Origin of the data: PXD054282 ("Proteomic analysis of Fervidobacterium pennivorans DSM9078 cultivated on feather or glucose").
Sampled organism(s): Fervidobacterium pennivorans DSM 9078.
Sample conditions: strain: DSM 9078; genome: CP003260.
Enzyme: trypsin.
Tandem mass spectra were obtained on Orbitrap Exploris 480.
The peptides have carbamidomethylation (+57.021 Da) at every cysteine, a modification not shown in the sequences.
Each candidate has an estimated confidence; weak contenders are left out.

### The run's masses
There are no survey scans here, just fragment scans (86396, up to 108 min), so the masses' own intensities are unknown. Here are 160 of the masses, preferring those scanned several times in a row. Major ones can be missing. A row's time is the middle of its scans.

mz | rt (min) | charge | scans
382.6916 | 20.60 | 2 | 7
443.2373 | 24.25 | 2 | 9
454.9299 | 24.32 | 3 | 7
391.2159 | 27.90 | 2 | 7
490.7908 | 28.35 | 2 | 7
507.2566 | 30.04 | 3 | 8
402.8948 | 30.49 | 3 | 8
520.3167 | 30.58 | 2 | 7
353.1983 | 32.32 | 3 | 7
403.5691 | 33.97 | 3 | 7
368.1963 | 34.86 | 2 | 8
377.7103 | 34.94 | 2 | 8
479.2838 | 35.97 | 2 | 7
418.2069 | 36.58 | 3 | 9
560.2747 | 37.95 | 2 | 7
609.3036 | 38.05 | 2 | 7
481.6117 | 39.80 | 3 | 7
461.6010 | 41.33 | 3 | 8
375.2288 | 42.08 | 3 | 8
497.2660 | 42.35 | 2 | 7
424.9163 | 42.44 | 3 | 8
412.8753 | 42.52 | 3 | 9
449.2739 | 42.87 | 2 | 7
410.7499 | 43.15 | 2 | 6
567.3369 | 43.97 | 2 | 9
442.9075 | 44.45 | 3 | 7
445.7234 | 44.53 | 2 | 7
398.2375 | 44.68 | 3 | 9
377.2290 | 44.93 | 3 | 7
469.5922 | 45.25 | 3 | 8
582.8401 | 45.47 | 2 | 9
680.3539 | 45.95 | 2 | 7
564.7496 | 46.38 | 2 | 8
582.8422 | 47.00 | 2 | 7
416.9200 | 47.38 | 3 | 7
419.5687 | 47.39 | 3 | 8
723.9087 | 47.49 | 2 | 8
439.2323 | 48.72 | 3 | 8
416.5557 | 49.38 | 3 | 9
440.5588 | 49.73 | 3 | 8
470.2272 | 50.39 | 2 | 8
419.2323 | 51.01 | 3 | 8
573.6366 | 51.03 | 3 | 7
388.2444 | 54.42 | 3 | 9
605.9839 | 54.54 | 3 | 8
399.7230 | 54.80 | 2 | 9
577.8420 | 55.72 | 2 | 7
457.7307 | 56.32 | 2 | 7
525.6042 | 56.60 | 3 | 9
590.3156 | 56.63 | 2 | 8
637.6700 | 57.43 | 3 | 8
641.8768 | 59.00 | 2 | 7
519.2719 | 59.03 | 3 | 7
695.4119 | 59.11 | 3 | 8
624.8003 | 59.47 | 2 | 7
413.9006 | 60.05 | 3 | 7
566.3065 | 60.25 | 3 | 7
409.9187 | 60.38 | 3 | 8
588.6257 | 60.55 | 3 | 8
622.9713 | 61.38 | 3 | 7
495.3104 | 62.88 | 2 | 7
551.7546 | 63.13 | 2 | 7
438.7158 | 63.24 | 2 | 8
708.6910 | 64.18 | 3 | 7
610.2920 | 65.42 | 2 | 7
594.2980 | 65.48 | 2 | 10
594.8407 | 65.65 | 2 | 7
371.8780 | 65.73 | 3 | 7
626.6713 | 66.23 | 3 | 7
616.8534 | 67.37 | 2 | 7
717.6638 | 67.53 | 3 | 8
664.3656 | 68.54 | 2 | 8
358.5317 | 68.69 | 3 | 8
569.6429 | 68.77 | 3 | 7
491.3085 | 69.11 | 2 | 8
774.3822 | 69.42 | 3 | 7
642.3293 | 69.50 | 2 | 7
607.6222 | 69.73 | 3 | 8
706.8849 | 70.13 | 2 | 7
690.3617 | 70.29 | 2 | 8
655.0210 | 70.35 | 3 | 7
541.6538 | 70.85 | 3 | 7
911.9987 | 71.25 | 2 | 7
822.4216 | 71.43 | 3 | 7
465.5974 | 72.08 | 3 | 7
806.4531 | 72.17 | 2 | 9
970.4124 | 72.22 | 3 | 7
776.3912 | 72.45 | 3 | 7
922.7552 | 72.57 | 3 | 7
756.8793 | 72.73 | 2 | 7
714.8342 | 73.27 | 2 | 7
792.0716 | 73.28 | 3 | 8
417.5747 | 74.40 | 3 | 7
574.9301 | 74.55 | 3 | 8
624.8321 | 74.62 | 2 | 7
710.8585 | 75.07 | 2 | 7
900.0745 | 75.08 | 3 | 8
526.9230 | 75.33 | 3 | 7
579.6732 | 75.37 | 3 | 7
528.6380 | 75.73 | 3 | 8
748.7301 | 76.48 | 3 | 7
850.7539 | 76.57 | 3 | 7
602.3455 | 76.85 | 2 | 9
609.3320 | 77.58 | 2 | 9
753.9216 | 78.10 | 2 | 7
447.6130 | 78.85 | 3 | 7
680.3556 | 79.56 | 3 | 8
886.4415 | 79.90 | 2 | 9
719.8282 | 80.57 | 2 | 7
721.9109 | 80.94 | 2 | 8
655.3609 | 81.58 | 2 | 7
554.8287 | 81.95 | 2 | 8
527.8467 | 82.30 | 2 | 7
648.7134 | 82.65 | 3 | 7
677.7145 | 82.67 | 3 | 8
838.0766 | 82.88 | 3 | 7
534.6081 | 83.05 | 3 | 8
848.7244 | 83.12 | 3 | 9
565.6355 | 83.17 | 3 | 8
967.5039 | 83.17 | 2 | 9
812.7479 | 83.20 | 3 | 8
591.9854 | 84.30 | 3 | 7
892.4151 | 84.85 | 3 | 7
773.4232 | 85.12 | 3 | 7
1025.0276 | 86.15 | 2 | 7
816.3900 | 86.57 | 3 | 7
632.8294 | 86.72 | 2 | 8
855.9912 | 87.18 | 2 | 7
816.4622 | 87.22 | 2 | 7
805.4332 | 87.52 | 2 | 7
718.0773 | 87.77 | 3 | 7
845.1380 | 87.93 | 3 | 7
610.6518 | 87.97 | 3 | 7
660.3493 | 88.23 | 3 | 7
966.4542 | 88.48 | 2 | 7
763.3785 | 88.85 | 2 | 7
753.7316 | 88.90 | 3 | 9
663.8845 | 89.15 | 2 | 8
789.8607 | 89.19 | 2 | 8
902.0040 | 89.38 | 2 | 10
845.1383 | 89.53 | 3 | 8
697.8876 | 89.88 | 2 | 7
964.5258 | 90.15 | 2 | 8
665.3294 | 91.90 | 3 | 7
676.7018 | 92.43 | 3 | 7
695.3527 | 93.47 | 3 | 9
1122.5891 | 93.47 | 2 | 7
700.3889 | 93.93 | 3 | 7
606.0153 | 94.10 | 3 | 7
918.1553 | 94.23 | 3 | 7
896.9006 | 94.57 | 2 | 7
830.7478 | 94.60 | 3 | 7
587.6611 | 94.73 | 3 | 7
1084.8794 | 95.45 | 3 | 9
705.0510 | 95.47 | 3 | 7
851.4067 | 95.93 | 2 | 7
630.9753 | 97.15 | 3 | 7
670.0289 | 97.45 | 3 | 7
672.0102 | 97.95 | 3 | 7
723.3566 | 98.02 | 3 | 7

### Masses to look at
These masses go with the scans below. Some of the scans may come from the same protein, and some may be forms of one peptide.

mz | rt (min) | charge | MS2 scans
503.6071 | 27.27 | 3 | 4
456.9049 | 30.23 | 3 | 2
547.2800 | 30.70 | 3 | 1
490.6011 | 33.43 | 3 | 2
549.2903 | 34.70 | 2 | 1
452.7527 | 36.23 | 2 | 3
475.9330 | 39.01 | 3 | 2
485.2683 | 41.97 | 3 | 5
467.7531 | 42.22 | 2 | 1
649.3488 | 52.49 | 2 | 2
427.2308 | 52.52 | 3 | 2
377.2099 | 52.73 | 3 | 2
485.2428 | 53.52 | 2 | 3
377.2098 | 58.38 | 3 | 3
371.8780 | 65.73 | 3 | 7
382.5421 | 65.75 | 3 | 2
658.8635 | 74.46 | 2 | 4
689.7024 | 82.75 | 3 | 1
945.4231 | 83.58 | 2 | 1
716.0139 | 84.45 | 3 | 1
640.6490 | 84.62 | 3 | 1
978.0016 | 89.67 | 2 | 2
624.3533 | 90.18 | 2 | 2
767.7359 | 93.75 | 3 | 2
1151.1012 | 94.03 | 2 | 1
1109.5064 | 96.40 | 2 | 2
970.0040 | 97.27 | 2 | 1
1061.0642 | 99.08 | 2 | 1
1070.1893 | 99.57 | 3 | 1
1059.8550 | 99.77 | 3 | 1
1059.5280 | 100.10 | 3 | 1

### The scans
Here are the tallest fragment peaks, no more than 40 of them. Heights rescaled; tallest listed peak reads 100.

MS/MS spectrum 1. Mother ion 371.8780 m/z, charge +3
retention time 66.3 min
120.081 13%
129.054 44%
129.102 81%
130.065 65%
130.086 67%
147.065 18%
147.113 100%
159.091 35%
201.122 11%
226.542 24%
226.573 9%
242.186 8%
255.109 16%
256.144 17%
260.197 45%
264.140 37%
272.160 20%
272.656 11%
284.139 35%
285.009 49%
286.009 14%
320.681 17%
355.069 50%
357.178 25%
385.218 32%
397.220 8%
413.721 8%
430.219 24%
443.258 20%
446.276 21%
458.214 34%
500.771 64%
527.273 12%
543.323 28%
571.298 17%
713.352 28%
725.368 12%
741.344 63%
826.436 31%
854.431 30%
Candidate peptides:
* LDRWPWLK 0.99
Peak labels:
ion	m/z
y1 +K	147.113
y2 +L	260.197
y3 +W	446.276
y4 +P	543.323
y6(2+) +RW	443.258
y7(2+) +D	500.771
b3 +LDR	385.218
b4 +W	571.298
b6 +PW	854.431
y1-H2O	129.102
y1-NH3	130.086
y2-H2O	242.186
a2	201.122
a6	826.436
PWL internal	397.220
DRW internal	458.214
imm(W)	159.091

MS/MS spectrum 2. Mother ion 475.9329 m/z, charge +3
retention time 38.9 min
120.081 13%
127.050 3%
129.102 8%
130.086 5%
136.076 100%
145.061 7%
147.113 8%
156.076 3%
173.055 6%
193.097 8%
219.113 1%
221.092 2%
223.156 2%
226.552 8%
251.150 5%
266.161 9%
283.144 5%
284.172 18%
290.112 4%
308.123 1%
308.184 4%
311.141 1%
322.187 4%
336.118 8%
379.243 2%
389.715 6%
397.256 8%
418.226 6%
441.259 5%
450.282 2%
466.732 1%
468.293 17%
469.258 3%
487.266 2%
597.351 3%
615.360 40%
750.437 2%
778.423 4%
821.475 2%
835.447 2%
Candidate peptides:
* KHLLEGTWNSLK 0.90
Peak labels:
ion	m/z
y1 +K	147.113
b2 +KH	266.161
b3 +L	379.243
y1-H2O	129.102
y1-NH3	130.086
Looks chimeric with: DGYFALHK [z=2] - b2 173.055, y2 284.172, b3 336.118, y3 397.256, y4 468.293, y5 615.360, y6 778.423, y7 835.447

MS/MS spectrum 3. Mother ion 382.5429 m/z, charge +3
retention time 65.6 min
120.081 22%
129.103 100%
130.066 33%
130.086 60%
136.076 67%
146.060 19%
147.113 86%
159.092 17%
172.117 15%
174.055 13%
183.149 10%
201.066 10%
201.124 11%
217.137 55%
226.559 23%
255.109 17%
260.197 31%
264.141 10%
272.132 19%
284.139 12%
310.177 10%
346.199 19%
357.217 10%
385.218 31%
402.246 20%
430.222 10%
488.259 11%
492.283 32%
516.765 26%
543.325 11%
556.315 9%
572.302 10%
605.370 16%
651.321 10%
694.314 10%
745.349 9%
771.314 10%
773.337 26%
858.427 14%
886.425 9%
Relative to scan 1, this peptide measures about 31.99 Da heavier. Shared peaks include scan 1's b3, y1, y2 and y4. Shifted by that mass, divided by the ion's charge: that scan's b6 to 886.425, y7(2+) to 516.765.
Candidate peptides:
* LDRW[Dioxidation]PWLK 0.80
* LDRWPW[Dioxidation]LK 0.05
Same sequence; the site is what is uncertain.
Peak labels under the best match:
ion	m/z
y1 +K	147.113
y2 +L	260.197
y4 +PW	543.325
y7(2+) +DRW[Dioxidation]	516.765
b3 +LDR	385.218
b6 +W[Dioxidation]PW	886.425
y1-H2O	129.103
y1-NH3	130.086
a2	201.124
a6	858.427
imm(W)	159.092

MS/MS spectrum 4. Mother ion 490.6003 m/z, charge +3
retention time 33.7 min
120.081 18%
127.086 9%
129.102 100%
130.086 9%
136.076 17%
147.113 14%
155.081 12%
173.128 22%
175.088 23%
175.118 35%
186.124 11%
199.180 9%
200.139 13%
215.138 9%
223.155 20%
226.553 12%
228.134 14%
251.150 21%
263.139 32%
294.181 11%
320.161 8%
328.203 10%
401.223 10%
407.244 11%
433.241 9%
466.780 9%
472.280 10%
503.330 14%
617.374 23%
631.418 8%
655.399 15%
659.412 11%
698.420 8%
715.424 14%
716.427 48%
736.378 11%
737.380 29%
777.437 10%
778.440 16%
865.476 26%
Candidate peptides:
* HLLEGTW[Oxidation]NSLKR 0.35
Peak labels:
ion	m/z
y1 +R	175.118
y4 +SLK	503.330
y5 +N	617.374
b2 +HL	251.150
y3-NH3(2+)	200.139
y6-H2O(2+)	401.223
a2	223.155

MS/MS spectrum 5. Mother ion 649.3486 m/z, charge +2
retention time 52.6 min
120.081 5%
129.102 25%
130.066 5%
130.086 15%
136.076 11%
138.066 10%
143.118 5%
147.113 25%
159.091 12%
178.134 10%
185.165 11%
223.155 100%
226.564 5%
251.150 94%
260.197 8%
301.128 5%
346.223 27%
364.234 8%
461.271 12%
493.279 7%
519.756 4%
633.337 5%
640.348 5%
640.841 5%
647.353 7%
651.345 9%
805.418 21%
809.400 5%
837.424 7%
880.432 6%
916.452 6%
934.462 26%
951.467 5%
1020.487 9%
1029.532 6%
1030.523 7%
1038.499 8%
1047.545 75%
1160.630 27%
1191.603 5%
Candidate peptides:
* HLLEGTWNSLK 0.99
Peak labels:
ion	m/z
y1 +K	147.113
y2 +L	260.197
y4 +NS	461.271
y5 +W	647.353
y7 +GT	805.418
y8 +E	934.462
y9 +L	1047.545
y10 +L	1160.630
b2 +HL	251.150
b3 +L	364.234
b4 +E	493.279
b6 +GT	651.345
b7 +W	837.424
b8 +N	951.467
b9 +S	1038.499
b9(2+)	519.756
y1-H2O	129.102
y1-NH3	130.086
y8-H2O	916.452
y9-H2O	1029.532
y9-NH3	1030.523
b3-H2O	346.223
b6-H2O	633.337
b9-H2O	1020.487
a2	223.155
precursor-H2O(2+)	640.348
precursor-NH3(2+)	640.841
WN internal	301.128
imm(W)	159.091

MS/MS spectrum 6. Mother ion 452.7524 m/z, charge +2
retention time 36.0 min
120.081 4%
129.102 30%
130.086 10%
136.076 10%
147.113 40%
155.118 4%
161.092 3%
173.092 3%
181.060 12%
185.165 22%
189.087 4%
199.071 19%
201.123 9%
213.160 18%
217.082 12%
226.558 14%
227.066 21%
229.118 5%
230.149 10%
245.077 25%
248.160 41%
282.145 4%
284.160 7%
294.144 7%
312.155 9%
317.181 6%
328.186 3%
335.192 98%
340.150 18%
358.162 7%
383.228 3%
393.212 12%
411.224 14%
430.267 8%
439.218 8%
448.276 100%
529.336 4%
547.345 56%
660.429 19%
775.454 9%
Candidate peptides:
* EDLVISTK 0.99
Peak labels:
ion	m/z
y1 +K	147.113
y2 +T	248.160
y3 +S	335.192
y4 +I	448.276
y5 +V	547.345
y6 +L	660.429
y7 +D	775.454
b2 +ED	245.077
b3 +L	358.162
y1-H2O	129.102
y1-NH3	130.086
y2-H2O	230.149
y3-H2O	317.181
y4-H2O	430.267
y5-H2O	529.336
b2-H2O	227.066
b3-H2O	340.150
b4-H2O	439.218
a2	217.082
ST-CO internal	161.092
LV-CO internal	185.165
ST internal	189.087
IS internal	201.123
LV internal	213.160
DL internal	229.118
DLV internal	328.186

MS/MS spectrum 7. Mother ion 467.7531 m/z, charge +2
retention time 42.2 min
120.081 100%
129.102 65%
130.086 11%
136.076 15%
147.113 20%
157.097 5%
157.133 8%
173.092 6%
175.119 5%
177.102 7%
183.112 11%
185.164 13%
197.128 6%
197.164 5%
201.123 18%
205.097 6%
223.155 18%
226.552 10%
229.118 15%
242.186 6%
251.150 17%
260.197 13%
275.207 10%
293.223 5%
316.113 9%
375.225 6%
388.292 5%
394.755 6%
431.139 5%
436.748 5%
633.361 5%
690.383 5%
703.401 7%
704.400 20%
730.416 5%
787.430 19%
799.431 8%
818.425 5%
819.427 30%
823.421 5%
Candidate peptides:
* FGNQLDLK 0.99
Peak labels:
ion	m/z
y1 +K	147.113
y2 +L	260.197
y3 +D	375.225
y6 +NQL	730.416
y7 +G	787.430
b2 +FG	205.097
y1-H2O	129.102
y1-NH3	130.086
y2-H2O	242.186
a2	177.102
imm(F)	120.081

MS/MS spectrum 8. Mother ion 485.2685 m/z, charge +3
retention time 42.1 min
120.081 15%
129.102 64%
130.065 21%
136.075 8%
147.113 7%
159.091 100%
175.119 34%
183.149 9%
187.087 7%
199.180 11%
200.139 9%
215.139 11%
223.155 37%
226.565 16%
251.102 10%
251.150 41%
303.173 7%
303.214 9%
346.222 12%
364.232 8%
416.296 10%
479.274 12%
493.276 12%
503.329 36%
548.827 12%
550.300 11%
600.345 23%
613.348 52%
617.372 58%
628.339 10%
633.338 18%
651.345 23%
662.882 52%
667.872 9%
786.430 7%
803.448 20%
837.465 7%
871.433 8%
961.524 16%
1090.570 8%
Relative to scan 5, this peptide measures about 156.10 Da heavier. The peaks in common include that scan's b2, b3, b4 and b6. Moved by the same mass: scan 5's y1 to 303.214 (y2 here), y2 to 416.296 (y3 here), y4 to 617.372 (y5 here), y5 to 803.448 (y6 here), y7 to 961.524 (y8 here).
Candidate peptides:
* HLLEGTWNSLKR 0.99
Peak labels:
ion	m/z
y1 +R	175.119
y2 +K	303.214
y3 +L	416.296
y4 +S	503.329
y5 +N	617.372
y6 +W	803.448
y8 +GT	961.524
y9 +E	1090.570
b2 +HL	251.150
b3 +L	364.232
b4 +E	493.276
b5 +G	550.300
b6 +T	651.345
y3-NH3(2+)	200.139
y5-NH3	600.345
y6-NH3	786.430
b3-H2O	346.222
b6-H2O	633.338
a2	223.155
precursor-H2O(3+)	479.274
imm(W)	159.091

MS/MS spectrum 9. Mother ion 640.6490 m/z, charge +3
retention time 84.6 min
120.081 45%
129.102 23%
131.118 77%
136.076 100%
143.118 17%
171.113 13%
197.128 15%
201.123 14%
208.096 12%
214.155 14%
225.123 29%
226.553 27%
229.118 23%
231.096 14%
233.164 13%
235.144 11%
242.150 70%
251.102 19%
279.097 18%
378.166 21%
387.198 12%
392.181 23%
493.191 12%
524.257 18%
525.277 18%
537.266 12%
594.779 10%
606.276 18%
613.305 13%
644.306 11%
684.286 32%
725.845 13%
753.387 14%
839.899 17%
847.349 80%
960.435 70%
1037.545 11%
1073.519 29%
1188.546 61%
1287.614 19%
Candidate peptides:
* LQLDYVDILYCHRPD 0.99
Peak labels:
ion	m/z
y2 +PD	231.096
y3 +R	387.198
y4 +H	524.257
y5 +C	684.286
y6 +Y	847.349
y7 +L	960.435
y8 +I	1073.519
y8(2+)	537.266
y9 +D	1188.546
y9(2+)	594.779
y10 +V	1287.614
y10(2+)	644.306
y11(2+) +Y	725.845
y13(2+) +LD	839.899
b2 +LQ	242.150
b2-NH3	225.123
a2	214.155
LD-CO internal	201.123
LD internal	229.118
DY-CO internal	251.102
DY internal	279.097
DYV internal	378.166
LDY internal	392.181
DYVD internal	493.191
imm(Y)	136.076

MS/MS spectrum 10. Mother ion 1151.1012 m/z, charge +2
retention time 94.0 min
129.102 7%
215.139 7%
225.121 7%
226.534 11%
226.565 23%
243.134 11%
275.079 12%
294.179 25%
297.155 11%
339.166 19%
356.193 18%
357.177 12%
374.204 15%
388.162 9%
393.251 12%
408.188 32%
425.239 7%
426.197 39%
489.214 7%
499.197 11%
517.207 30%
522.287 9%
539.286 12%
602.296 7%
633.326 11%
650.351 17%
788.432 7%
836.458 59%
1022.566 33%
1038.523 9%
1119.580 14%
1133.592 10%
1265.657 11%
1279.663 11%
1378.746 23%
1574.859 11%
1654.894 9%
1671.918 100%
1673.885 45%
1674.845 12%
Candidate peptides:
* ELNCIPPVVEQPQYNLIFK 0.99
Peak labels:
ion	m/z
y2 +FK	294.179
y8	1022.566
y10 +EQ	1279.663
y11 +V	1378.746
y13 +PV	1574.859
y14 +P	1671.918
y14(2+)	836.458
b2 +EL	243.134
b3 +N	357.177
b4 +C	517.207
y1-H2O	129.102
y9-NH3	1133.592
y14-NH3	1654.894
b2-H2O	225.121
b3-H2O	339.166
b4-H2O	499.197
a2	215.139
a4	489.214
NC internal	275.079
LNC internal	388.162
PPVV internal	393.251
PVVE internal	425.239
PPVVEQ internal	650.351

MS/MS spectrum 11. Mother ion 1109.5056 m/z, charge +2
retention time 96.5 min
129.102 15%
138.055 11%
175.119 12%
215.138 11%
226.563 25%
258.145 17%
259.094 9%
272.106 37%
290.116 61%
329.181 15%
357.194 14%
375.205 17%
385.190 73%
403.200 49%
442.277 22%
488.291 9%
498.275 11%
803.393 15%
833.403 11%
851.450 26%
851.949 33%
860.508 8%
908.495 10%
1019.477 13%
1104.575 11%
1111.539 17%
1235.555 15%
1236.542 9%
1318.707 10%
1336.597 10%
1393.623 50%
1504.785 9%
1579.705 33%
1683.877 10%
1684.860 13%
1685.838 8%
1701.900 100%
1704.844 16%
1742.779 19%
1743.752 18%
Candidate peptides:
* SGLAFYWGTSEWSAEEIER 0.99
Peak labels:
ion	m/z
y1 +R	175.119
y7	833.403
y8 +W	1019.477
y10 +SE	1235.555
y11 +T	1336.597
y12 +G	1393.623
y13 +W	1579.705
y14 +Y	1742.779
b3 +SGL	258.145
b4 +A	329.181

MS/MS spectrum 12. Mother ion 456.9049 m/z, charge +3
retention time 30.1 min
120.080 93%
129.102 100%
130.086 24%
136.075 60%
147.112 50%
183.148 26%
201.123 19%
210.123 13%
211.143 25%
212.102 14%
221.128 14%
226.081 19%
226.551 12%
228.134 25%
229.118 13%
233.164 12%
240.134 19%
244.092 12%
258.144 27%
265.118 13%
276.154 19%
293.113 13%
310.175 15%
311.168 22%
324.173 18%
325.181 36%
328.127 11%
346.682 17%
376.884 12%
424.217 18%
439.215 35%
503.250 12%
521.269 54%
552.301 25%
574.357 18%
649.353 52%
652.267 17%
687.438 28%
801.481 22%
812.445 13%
Candidate peptides:
* VEKEYAPLYEK 0.50
* VEKEYAPIYEK 0.50
The I/L forms fit the peaks equally well.
Peak labels under the best match:
ion	m/z
y1 +K	147.112
y2 +E	276.154
y3 +Y	439.215
y4 +L	552.301
y5 +P	649.353
y5(2+)	325.181
b2 +VE	229.118
y1-H2O	129.102
y1-NH3	130.086
y2-H2O	258.144
a2	201.123
PLYE internal	503.250
imm(Y)	136.075

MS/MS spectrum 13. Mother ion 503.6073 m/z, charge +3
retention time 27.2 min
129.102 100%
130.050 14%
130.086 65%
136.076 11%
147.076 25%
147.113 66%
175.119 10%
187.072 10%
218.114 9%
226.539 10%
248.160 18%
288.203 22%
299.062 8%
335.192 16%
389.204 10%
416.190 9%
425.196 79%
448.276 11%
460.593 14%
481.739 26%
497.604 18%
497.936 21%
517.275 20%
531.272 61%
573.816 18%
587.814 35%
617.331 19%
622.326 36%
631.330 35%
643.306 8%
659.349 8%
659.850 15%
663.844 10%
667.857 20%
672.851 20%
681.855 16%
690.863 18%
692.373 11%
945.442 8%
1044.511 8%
Against scan 6, the neutral mass is about 604.31 Da heavier. The peaks in common include scan 6's y1, y2, y3 and y4.
Candidate peptides:
* EYRREDLVISTK 0.99
Peak labels:
ion	m/z
y1 +K	147.113
y2 +T	248.160
y3 +S	335.192
y4 +I	448.276
y11(3+)	460.593
b6(2+)	425.196
b7(2+) +L	481.739
b8(2+) +V	531.272
b9(2+) +I	587.814
b10(2+) +S	631.330
b11(2+) +T	681.855
y1-H2O	129.102
y1-NH3	130.086
b6-H2O(2+)	416.190
b7-NH3	945.442
b8-NH3	1044.511
b10-H2O(2+)	622.326
b11-H2O(2+)	672.851
precursor-H2O(3+)	497.604
precursor-NH3(3+)	497.936
imm(Y)	136.076

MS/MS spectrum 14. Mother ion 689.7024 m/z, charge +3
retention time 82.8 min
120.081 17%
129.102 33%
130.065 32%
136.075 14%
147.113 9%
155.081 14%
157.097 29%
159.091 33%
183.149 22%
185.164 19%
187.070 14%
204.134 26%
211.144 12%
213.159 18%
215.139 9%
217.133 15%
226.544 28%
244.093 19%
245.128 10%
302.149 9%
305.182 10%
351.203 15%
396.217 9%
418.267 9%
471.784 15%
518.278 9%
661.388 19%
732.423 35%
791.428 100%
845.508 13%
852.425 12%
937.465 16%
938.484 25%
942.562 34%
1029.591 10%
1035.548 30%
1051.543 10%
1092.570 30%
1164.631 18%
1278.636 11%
Candidate peptides:
* KYGMGLTTWSPLASGVLTGK 0.99
Peak labels:
ion	m/z
y1 +K	147.113
y2 +G	204.134
y3 +T	305.182
y4 +L	418.267
y7 +SGV	661.388
y8 +A	732.423
y9 +L	845.508
y10 +P	942.562
y10(2+)	471.784
y11 +S	1029.591
b8	852.425
y1-H2O	129.102
imm(Y)	136.075
imm(W)	159.091

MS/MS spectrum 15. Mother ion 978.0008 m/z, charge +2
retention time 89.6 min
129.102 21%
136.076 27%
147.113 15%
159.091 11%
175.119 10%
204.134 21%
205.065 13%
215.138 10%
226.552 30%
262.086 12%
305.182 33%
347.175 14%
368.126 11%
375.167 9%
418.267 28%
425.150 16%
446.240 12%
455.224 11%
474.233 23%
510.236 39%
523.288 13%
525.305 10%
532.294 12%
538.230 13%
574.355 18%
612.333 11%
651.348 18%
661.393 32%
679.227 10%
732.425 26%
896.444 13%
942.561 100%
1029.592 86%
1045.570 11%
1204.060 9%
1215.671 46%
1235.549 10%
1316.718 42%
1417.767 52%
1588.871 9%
Against scan 14, this peptide measures about 112.10 Da lighter. Recurring here: that scan's y1, y2, y3, y4, y7, y8, y10 and y11.
Candidate peptides:
* YGM[Oxidation]GLTTWSPLASGVLTGK 0.99
Peak labels:
ion	m/z
y1 +K	147.113
y2 +G	204.134
y3 +T	305.182
y4 +L	418.267
y6 +GV	574.355
y7 +S	661.393
y8 +A	732.425
y10 +PL	942.561
y11 +S	1029.592
y12 +W	1215.671
y13 +T	1316.718
y14 +T	1417.767
b3 +YGM[Oxidation]	368.126
b4 +G	425.150
b5 +L	538.230
y1-H2O	129.102
b5-CH4SO	474.233
a5	510.236
GM[Oxidation] internal	205.065
LT internal	215.138
GM[Oxidation]G internal	262.086
TWS internal	375.167
PLASGV internal	525.305
imm(Y)	136.076
imm(W)	159.091

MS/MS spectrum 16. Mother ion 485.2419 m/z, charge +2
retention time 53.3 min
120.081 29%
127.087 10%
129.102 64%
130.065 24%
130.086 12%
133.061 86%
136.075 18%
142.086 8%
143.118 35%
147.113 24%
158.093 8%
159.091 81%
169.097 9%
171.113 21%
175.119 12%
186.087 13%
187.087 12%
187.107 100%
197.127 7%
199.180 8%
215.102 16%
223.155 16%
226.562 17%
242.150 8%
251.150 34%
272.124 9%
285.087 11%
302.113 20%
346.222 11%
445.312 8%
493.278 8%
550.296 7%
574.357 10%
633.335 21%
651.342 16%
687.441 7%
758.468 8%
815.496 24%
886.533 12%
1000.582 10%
Compared with scan 5, the neutral mass is about 328.21 Da lighter. Recurring here: scan 5's b2, b4 and b6. Moved by the same mass: that scan's y4 to 133.061 (y1 here).
Candidate peptides:
* HLLEGTWN 0.99
Peak labels:
ion	m/z
y1 +N	133.061
b2 +HL	251.150
b4 +LE	493.278
b5 +G	550.296
b6 +T	651.342
y2-NH3	302.113
b3-H2O	346.222
b6-H2O	633.335
a2	223.155
imm(W)	159.091

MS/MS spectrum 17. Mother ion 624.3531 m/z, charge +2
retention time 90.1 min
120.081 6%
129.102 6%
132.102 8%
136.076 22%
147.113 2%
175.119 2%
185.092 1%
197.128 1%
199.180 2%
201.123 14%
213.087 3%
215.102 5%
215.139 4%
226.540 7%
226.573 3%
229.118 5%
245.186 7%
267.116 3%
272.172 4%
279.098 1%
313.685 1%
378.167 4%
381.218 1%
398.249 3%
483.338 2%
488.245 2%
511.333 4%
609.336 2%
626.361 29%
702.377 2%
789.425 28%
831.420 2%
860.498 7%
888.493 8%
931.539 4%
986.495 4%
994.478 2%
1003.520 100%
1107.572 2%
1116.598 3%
Candidate peptides:
* RLQLDYVDIL 0.99
Peak labels:
ion	m/z
y1 +L	132.102
y2 +I	245.186
b3 +RLQ	398.249
b4 +L	511.333
b5 +D	626.361
b5(2+)	313.685
b6 +Y	789.425
b7 +V	888.493
b8 +D	1003.520
b9 +I	1116.598
b5-NH3	609.336
b8-NH3	986.495
a4	483.338
a7	860.498
LD-CO internal	201.123
VD internal	215.102
LD internal	229.118
DY internal	279.098
DYV internal	378.167
imm(Y)	136.076

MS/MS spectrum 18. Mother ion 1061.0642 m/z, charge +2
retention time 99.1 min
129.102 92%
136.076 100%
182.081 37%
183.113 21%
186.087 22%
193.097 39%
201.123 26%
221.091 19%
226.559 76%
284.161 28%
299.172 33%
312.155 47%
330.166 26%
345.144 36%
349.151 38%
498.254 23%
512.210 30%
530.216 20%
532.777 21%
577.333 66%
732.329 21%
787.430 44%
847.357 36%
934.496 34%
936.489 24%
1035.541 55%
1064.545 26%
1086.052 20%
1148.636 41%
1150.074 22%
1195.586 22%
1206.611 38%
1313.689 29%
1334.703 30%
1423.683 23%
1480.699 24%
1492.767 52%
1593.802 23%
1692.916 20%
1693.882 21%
Candidate peptides:
* ISEVSLGTWLTFGNQLDLK 0.99
Peak labels:
ion	m/z
y8	934.496
y9 +T	1035.541
y10 +L	1148.636
y13 +GTW	1492.767
y15 +SL	1692.916
b2 +IS	201.123
b3 +E	330.166
b8	787.430
b12	1334.703
y1-H2O	129.102
b2-H2O	183.113
b3-H2O	312.155
b5-H2O	498.254

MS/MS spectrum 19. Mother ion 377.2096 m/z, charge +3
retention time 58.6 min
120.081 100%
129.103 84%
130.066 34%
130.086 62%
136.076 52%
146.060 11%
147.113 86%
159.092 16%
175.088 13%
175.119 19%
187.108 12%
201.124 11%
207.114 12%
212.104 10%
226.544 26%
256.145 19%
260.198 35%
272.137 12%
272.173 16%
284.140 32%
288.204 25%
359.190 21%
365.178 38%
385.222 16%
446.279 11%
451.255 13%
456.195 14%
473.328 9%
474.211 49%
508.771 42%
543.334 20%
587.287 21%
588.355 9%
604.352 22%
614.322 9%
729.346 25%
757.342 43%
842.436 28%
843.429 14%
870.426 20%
Against scan 1, this peptide measures about 15.99 Da heavier. Recurring here: scan 1's b3, y1, y2, y3 and y4. Shifted by that mass, divided by the ion's charge: that scan's b4 to 587.287, b6 to 870.426, y6(2+) to 451.255, y7(2+) to 508.771.
Candidate peptides:
* LDRW[Oxidation]PWLK 0.90
Peak labels:
ion	m/z
y1 +K	147.113
y2 +L	260.198
y3 +W	446.279
y4 +P	543.334
y4(2+)	272.173
y6(2+) +RW[Oxidation]	451.255
y7(2+) +D	508.771
b3 +LDR	385.222
b4 +W[Oxidation]	587.287
b6 +PW	870.426
y1-H2O	129.103
y1-NH3	130.086
a2	201.124
a6	842.436
DRW[Oxidation] internal	474.211
imm(W)	159.092

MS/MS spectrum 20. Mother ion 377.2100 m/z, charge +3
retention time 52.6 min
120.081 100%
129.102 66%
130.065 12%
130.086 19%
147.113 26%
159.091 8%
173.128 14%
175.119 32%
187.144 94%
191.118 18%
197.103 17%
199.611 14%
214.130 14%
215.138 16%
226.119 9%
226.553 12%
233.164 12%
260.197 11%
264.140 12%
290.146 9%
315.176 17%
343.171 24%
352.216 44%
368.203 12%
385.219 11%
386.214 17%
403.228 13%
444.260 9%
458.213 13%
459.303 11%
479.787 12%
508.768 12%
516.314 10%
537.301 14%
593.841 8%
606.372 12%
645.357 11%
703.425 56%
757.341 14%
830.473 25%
Candidate peptides:
* LDRWPW[Oxidation]LK 0.30
* LDRW[Oxidation]PWLK 0.05
Same sequence; the site is what is uncertain.
Peak labels under the best match:
ion	m/z
y1 +K	147.113
y2 +L	260.197
y7(2+)	508.768
b3 +LDR	385.219
y1-H2O	129.102
y1-NH3	130.086
y3-H2O	444.260
imm(W)	159.091

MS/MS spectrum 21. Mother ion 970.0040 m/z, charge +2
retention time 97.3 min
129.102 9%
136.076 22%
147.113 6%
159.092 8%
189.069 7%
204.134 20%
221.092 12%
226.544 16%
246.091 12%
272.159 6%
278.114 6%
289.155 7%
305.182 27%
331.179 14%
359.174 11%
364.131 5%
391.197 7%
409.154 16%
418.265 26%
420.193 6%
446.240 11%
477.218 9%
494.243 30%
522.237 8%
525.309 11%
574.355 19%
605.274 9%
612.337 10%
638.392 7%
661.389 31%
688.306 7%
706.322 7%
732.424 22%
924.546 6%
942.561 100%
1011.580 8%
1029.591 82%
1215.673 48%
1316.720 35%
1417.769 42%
Relative to scan 15, this peptide measures about 15.99 Da lighter. Shared peaks include that scan's y6, y7, y8, y10, y11, y12, y13 and y14. Shifted by that mass: that scan's b4 to 409.154, b5 to 522.237.
Candidate peptides:
* YGMGLTTWSPLASGVLTGK 0.99
Peak labels:
ion	m/z
y1 +K	147.113
y2 +G	204.134
y3 +T	305.182
y4 +L	418.265
y6 +GV	574.355
y7 +S	661.389
y8 +A	732.424
y10 +PL	942.561
y11 +S	1029.591
y12 +W	1215.673
y13 +T	1316.720
y14 +T	1417.769
b2 +YG	221.092
b4 +MG	409.154
b5 +L	522.237
y1-H2O	129.102
y10-H2O	924.546
y11-H2O	1011.580
b6-H2O	605.274
b7-H2O	706.322
a5	494.243
GM internal	189.069
GMG internal	246.091
GLT internal	272.159
GMGL internal	359.174
imm(Y)	136.076
imm(W)	159.092

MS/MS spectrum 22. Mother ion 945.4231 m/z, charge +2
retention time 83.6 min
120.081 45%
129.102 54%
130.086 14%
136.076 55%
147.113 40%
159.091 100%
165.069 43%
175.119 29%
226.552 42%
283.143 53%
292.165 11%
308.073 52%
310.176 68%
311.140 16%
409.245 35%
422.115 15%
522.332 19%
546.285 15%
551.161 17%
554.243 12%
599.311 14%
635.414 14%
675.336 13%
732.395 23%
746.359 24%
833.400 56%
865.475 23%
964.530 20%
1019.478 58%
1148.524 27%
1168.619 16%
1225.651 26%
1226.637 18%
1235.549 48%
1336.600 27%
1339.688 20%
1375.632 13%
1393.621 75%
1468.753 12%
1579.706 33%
Relative to scan 11, the neutral mass is about 328.16 Da lighter. Shared peaks include scan 11's y1, y7, y8, y10, y11, y12 and y13.
Candidate peptides:
* FYWGTSEWSAEEIER 0.99
Peak labels:
ion	m/z
y1 +R	175.119
y4 +EIE	546.285
y5 +E	675.336
y6 +A	746.359
y7 +S	833.400
y8 +W	1019.478
y9 +E	1148.524
y10 +S	1235.549
y11 +T	1336.600
y12 +G	1393.621
y13 +W	1579.706
b2 +FY	311.140
b4 +WG	554.243
y12-H2O	1375.632
a2	283.143
imm(F)	120.081
imm(Y)	136.076
imm(W)	159.091

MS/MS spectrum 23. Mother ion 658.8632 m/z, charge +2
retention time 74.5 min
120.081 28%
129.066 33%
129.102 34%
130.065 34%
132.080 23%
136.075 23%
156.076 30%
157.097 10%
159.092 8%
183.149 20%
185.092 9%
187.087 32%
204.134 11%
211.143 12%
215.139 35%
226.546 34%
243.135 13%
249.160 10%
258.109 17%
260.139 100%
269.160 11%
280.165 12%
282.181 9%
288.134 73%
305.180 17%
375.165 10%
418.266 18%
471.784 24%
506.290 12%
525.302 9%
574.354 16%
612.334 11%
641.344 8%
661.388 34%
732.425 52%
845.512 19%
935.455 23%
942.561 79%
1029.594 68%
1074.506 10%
Relative to scan 21, this peptide measures about 622.28 Da lighter. Shared peaks include that scan's y2, y3, y4, y6, y7, y8, y10 and y11.
Candidate peptides:
* TWSPLASGVLTGK 0.99
Peak labels:
ion	m/z
y2 +GK	204.134
y3 +T	305.180
y4 +L	418.266
y6 +GV	574.354
y7 +S	661.388
y8 +A	732.425
y9 +L	845.512
y10 +P	942.561
y10(2+)	471.784
y11 +S	1029.594
b2 +TW	288.134
b3 +S	375.165
y1-H2O	129.102
y11-H2O(2+)	506.290
a2	260.139
GV internal	157.097
PL-CO internal	183.149
SP internal	185.092
PL internal	211.143
LT internal	215.139
PLA internal	282.181
PLASGV internal	525.302
imm(W)	159.092

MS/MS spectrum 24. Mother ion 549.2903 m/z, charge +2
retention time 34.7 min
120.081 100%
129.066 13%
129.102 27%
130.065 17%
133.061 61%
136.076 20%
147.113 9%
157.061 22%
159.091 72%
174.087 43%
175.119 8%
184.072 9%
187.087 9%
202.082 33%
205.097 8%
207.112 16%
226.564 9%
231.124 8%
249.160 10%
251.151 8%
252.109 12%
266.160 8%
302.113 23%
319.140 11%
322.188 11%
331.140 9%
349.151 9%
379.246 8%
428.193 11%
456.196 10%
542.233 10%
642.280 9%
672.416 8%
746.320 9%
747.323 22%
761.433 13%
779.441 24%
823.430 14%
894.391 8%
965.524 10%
Compared with scan 16, the neutral mass is about 128.10 Da heavier. The peaks in common include scan 16's y1. Moved by the same mass: scan 16's b2 to 379.246 (b3 here), b6 to 779.441 (b7 here).
Candidate peptides:
* KHLLEGTWN 0.98
Peak labels:
ion	m/z
y1 +N	133.061
y2 +W	319.140
b2 +KH	266.160
b3 +L	379.246
b7	779.441
b8 +W	965.524
y2-NH3	302.113
b7-H2O	761.433
imm(W)	159.091

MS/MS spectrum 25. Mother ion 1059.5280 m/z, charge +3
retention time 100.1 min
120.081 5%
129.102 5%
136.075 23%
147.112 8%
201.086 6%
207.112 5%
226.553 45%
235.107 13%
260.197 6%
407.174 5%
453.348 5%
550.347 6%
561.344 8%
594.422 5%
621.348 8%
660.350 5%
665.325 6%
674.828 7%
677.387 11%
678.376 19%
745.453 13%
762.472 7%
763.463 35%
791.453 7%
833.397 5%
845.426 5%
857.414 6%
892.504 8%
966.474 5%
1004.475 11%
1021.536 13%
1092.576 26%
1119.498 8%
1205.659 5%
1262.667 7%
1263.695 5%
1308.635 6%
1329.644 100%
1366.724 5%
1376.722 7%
Candidate peptides:
* YAVSNGINFIDTAEAYANGIAESMLGMILK 0.90
Peak labels:
ion	m/z
y1 +K	147.112
y2 +L	260.197
y5 +GMI	561.344
y8 +SML	892.504
y9 +E	1021.536
y10 +A	1092.576
y11 +I	1205.659
y12 +G	1262.667
y13 +N	1376.722
b2 +YA	235.107
b9	966.474
y1-H2O	129.102
a2	207.112
imm(F)	120.081
imm(Y)	136.075

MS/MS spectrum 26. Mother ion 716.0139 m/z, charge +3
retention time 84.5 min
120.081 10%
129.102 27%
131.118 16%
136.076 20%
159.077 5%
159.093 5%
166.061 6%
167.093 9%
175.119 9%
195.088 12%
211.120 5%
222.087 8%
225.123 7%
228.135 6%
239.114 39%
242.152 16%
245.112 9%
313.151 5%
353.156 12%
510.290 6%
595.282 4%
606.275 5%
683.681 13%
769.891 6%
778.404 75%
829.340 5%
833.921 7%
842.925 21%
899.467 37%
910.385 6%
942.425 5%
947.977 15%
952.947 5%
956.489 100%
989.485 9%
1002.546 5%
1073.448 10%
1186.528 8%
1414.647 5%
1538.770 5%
Against scan 9, this peptide measures about 226.09 Da heavier. Shared peaks include that scan's b2. Shifted by that mass, divided by the ion's charge: that scan's y5 to 910.385 (y7 here), y6 to 1073.448 (y8 here), y7 to 1186.528 (y9 here), y9 to 1414.647 (y11 here), y13(2+) to 952.947 (y15(2+) here).
Candidate peptides:
* LQLDYVDILYCHRPDPE 0.90
Peak labels:
ion	m/z
y2 +PE	245.112
y7	910.385
y8 +Y	1073.448
y9 +L	1186.528
y11 +DI	1414.647
y15(2+)	952.947
b2 +LQ	242.152
y5-H2O	595.282
b2-NH3	225.123
imm(Y)	136.076

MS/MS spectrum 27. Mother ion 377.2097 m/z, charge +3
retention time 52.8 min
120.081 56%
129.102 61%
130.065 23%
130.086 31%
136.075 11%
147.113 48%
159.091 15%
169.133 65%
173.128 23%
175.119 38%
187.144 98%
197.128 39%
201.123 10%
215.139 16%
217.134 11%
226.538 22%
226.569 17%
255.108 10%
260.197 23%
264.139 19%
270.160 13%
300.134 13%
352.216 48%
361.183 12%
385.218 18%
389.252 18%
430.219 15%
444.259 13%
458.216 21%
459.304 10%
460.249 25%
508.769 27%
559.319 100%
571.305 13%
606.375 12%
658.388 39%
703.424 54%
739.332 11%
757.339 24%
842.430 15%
Same precursor as scan 19, but 6 min earlier. A modification may sit on another residue here, which would move the fragments between the two sites. Recurring here: that scan's b3, y1, y2 and y7(2+).
Candidate peptides:
* LDRWPW[Oxidation]LK 0.75
Peak labels:
ion	m/z
y1 +K	147.113
y2 +L	260.197
y4 +PW[Oxidation]	559.319
y7(2+) +DRW	508.769
b3 +LDR	385.218
b4 +W	571.305
y1-H2O	129.102
y1-NH3	130.086
y3-H2O	444.259
a2	201.123
DRW internal	458.216
imm(W)	159.091

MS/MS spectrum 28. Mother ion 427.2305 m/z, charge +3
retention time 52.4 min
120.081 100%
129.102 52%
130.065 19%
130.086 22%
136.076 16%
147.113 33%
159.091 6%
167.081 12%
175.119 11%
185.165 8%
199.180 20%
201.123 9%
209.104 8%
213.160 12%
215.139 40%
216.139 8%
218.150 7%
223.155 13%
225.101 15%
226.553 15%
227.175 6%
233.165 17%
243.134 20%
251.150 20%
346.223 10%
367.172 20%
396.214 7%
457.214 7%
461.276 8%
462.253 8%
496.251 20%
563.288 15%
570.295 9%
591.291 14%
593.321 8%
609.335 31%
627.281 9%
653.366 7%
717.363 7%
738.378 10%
Candidate peptides:
* HLLEGT[Dehydrated]WNSLK 0.25
* HLLE[Dehydrated]GTWNSLK 0.10
Same sequence; the site is what is uncertain.
Peak labels under the best match:
ion	m/z
y1 +K	147.113
y4 +NSL	461.276
b2 +HL	251.150
y1-H2O	129.102
y1-NH3	130.086
b3-H2O	346.223
a2	223.155
imm(W)	159.091

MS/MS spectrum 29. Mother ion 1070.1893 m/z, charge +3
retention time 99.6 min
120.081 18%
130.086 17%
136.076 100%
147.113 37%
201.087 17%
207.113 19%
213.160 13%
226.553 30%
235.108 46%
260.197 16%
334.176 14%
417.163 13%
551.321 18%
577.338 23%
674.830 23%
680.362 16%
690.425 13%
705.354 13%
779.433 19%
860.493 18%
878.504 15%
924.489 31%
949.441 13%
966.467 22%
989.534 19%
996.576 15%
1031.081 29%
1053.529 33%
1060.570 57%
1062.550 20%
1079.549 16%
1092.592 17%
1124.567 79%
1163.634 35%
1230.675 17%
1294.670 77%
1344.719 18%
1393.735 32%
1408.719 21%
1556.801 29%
Against scan 25, this peptide measures about 31.98 Da heavier. Shared peaks include that scan's b2, b9, y1 and y2. Shifted by that mass: scan 25's y8 to 924.489, y9 to 1053.529, y10 to 1124.567, y12 to 1294.670, y13 to 1408.719.
Candidate peptides:
* YAVSNGINFIDTAEAYANGIAESM[Oxidation]LGM[Oxidation]ILK 0.90
Peak labels:
ion	m/z
y1 +K	147.113
y2 +L	260.197
y5 +GM[Oxidation]I	577.338
y6 +L	690.425
y8 +SM[Oxidation]	924.489
y9 +E	1053.529
y10 +A	1124.567
y12 +GI	1294.670
y13 +N	1408.719
b2 +YA	235.108
b3 +V	334.176
b7	705.354
b9 +NF	966.467
b10 +I	1079.549
y1-NH3	130.086
y8-CH4SO	860.493
y9-CH4SO	989.534
y10-CH4SO	1060.570
y12-CH4SO	1230.675
y13-CH4SO	1344.719
b9-NH3	949.441
a2	207.113
AE internal	201.087
DTAE internal	417.163
imm(F)	120.081
imm(Y)	136.076

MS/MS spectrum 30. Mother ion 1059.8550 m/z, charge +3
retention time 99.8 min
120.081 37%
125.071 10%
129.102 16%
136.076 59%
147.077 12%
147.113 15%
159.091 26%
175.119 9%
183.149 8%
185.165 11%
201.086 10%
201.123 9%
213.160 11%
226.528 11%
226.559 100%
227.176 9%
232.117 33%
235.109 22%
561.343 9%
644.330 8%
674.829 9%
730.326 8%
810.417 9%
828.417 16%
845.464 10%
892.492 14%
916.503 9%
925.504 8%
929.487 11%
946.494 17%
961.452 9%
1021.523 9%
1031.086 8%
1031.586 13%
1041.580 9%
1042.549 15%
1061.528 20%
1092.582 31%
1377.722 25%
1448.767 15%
Against scan 25, the neutral mass is about 0.98 Da heavier. Shared peaks include that scan's b2, y1, y5, y8, y9 and y10. Shifted by that mass: that scan's y13 to 1377.722.
Candidate peptides:
* YAVSNGINFIDTAEAYAN[Deamidated]GIAESMLGMILK 0.85
Peak labels:
ion	m/z
y1 +K	147.113
y5	561.343
y8 +SML	892.492
y9 +E	1021.523
y10 +A	1092.582
y13 +N[Deamidated]GI	1377.722
y14 +A	1448.767
b2 +YA	235.109
y1-H2O	129.102
b10-H2O	1061.528
imm(F)	120.081
imm(Y)	136.076

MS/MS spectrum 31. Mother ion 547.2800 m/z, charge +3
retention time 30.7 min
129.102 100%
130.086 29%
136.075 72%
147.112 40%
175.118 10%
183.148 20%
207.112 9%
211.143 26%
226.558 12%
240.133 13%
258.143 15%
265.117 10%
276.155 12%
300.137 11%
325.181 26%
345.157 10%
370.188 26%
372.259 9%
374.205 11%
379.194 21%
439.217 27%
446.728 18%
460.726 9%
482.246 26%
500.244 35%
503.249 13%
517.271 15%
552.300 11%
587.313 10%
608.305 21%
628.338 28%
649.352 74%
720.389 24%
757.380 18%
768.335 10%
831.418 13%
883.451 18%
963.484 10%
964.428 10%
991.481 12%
Candidate peptides:
* DRVEKEYAPLYEK 0.50
* DRVEKEYAPIYEK 0.50
The I/L forms fit the peaks equally well.
Peak labels under the best match:
ion	m/z
y1 +K	147.112
y2 +E	276.155
y3 +Y	439.217
y4 +L	552.300
y5 +P	649.352
y5(2+)	325.181
y6 +A	720.389
y7 +Y	883.451
b4	500.244
b5 +K	628.338
b6 +E	757.380
b6(2+)	379.194
b7(2+) +Y	460.726
b8 +A	991.481
y1-H2O	129.102
y1-NH3	130.086
y2-H2O	258.143
b6-H2O(2+)	370.188
a8	963.484
PL-CO internal	183.148
PL internal	211.143
PLY internal	374.205
PLYE internal	503.249
imm(Y)	136.075

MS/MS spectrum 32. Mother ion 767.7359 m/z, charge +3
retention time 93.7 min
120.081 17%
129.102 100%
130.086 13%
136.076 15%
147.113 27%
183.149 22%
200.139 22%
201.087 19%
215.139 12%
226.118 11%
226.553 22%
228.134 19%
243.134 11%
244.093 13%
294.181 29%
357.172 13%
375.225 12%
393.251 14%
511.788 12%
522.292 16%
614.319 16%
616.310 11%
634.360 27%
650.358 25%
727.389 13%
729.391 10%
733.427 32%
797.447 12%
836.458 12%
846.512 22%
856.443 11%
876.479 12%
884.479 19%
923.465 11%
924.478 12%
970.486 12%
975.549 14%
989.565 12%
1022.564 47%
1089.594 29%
Same neutral mass as scan 10, at another charge and at about the same time. The peaks in common include that scan's b2, y2, y8 and y14(2+).
Candidate peptides:
* ELNCIPPVVEQPQYNLIFK 0.90
Peak labels:
ion	m/z
y1 +K	147.113
y2 +F	294.181
y6	797.447
y8 +PQ	1022.564
y8(2+)	511.788
y14(2+)	836.458
b2 +EL	243.134
b8	923.465
y1-H2O	129.102
y1-NH3	130.086
y15-NH3(2+)	884.479
a2	215.139
PPVV internal	393.251
PPVVE internal	522.292
PQYNL internal	616.310
PQYNLI internal	729.391
imm(F)	120.081
imm(Y)	136.076

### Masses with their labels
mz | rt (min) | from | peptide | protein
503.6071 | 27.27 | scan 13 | EYRREDLVISTK | Oxidoreductase, aryl-alcohol dehydrogenase like protein (H9UC78)
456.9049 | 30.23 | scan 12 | VEKEYAPLYEK (I or L uncertain) | Oxidoreductase, aryl-alcohol dehydrogenase like protein (H9UC78)
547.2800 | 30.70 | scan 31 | DRVEKEYAPLYEK (I or L uncertain) | Oxidoreductase, aryl-alcohol dehydrogenase like protein (H9UC78)
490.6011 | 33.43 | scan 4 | HLLEGTW[Oxidation]NSLKR (only a guess) | Oxidoreductase, aryl-alcohol dehydrogenase like protein (H9UC78), if the peptide is right
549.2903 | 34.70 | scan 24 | KHLLEGTWN | Oxidoreductase, aryl-alcohol dehydrogenase like protein (H9UC78)
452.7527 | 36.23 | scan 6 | EDLVISTK | Oxidoreductase, aryl-alcohol dehydrogenase like protein (H9UC78)
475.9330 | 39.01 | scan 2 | KHLLEGTWNSLK | Oxidoreductase, aryl-alcohol dehydrogenase like protein (H9UC78)
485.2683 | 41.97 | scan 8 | HLLEGTWNSLKR | Oxidoreductase, aryl-alcohol dehydrogenase like protein (H9UC78)
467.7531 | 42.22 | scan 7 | FGNQLDLK | Oxidoreductase, aryl-alcohol dehydrogenase like protein (H9UC78)
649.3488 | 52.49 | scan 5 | HLLEGTWNSLK | Oxidoreductase, aryl-alcohol dehydrogenase like protein (H9UC78)
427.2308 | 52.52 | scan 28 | HLLEGT[Dehydrated]WNSLK (only a guess) | Oxidoreductase, aryl-alcohol dehydrogenase like protein (H9UC78), if the peptide is right
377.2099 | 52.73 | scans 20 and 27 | LDRWPW[Oxidation]LK (uncertain) | Oxidoreductase, aryl-alcohol dehydrogenase like protein (H9UC78), if the peptide is right
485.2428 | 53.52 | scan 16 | HLLEGTWN | Oxidoreductase, aryl-alcohol dehydrogenase like protein (H9UC78)
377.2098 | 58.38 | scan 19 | LDRW[Oxidation]PWLK | Oxidoreductase, aryl-alcohol dehydrogenase like protein (H9UC78)
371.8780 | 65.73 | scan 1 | LDRWPWLK | Oxidoreductase, aryl-alcohol dehydrogenase like protein (H9UC78)
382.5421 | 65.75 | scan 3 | LDRW[Dioxidation]PWLK (site uncertain) | Oxidoreductase, aryl-alcohol dehydrogenase like protein (H9UC78)
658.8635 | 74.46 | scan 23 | TWSPLASGVLTGK | Oxidoreductase, aryl-alcohol dehydrogenase like protein (H9UC78)
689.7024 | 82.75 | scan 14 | KYGMGLTTWSPLASGVLTGK | Oxidoreductase, aryl-alcohol dehydrogenase like protein (H9UC78)
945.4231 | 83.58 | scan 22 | FYWGTSEWSAEEIER | Oxidoreductase, aryl-alcohol dehydrogenase like protein (H9UC78)
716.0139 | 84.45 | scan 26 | LQLDYVDILYCHRPDPE | Oxidoreductase, aryl-alcohol dehydrogenase like protein (H9UC78)
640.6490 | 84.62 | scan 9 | LQLDYVDILYCHRPD | Oxidoreductase, aryl-alcohol dehydrogenase like protein (H9UC78)
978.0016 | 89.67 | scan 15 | YGM[Oxidation]GLTTWSPLASGVLTGK | Oxidoreductase, aryl-alcohol dehydrogenase like protein (H9UC78)
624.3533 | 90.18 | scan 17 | RLQLDYVDIL | Oxidoreductase, aryl-alcohol dehydrogenase like protein (H9UC78)
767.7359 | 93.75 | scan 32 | ELNCIPPVVEQPQYNLIFK | Oxidoreductase, aryl-alcohol dehydrogenase like protein (H9UC78)
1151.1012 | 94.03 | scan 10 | ELNCIPPVVEQPQYNLIFK | Oxidoreductase, aryl-alcohol dehydrogenase like protein (H9UC78)
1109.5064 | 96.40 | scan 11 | SGLAFYWGTSEWSAEEIER | Oxidoreductase, aryl-alcohol dehydrogenase like protein (H9UC78)
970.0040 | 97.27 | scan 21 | YGMGLTTWSPLASGVLTGK | Oxidoreductase, aryl-alcohol dehydrogenase like protein (H9UC78)
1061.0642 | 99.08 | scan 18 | ISEVSLGTWLTFGNQLDLK | Oxidoreductase, aryl-alcohol dehydrogenase like protein (H9UC78)
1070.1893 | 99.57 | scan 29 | YAVSNGINFIDTAEAYANGIAESM[Oxidation]LGM[Oxidation]ILK | Oxidoreductase, aryl-alcohol dehydrogenase like protein (H9UC78)
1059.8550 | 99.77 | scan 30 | YAVSNGINFIDTAEAYAN[Deamidated]GIAESMLGMILK | Oxidoreductase, aryl-alcohol dehydrogenase like protein (H9UC78)
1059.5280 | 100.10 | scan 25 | YAVSNGINFIDTAEAYANGIAESMLGMILK | Oxidoreductase, aryl-alcohol dehydrogenase like protein (H9UC78)

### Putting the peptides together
- Scans 1, 2, 3, 5, 6, 7, 8, 9, 10, 11, 12, 13, 14, 15, 16, 17, 18, 19, 21, 22, 23, 24, 25, 26, 29, 30, 31 and 32: 22 peptides of Oxidoreductase, aryl-alcohol dehydrogenase like protein (Ferpe_1012, H9UC78). These scans cover residues 13-31, 39-80, 96-125, 141-159, 166-216 and 227-234 of its 317 residues. Scans 4, 20, 27 and 28 may belong here too.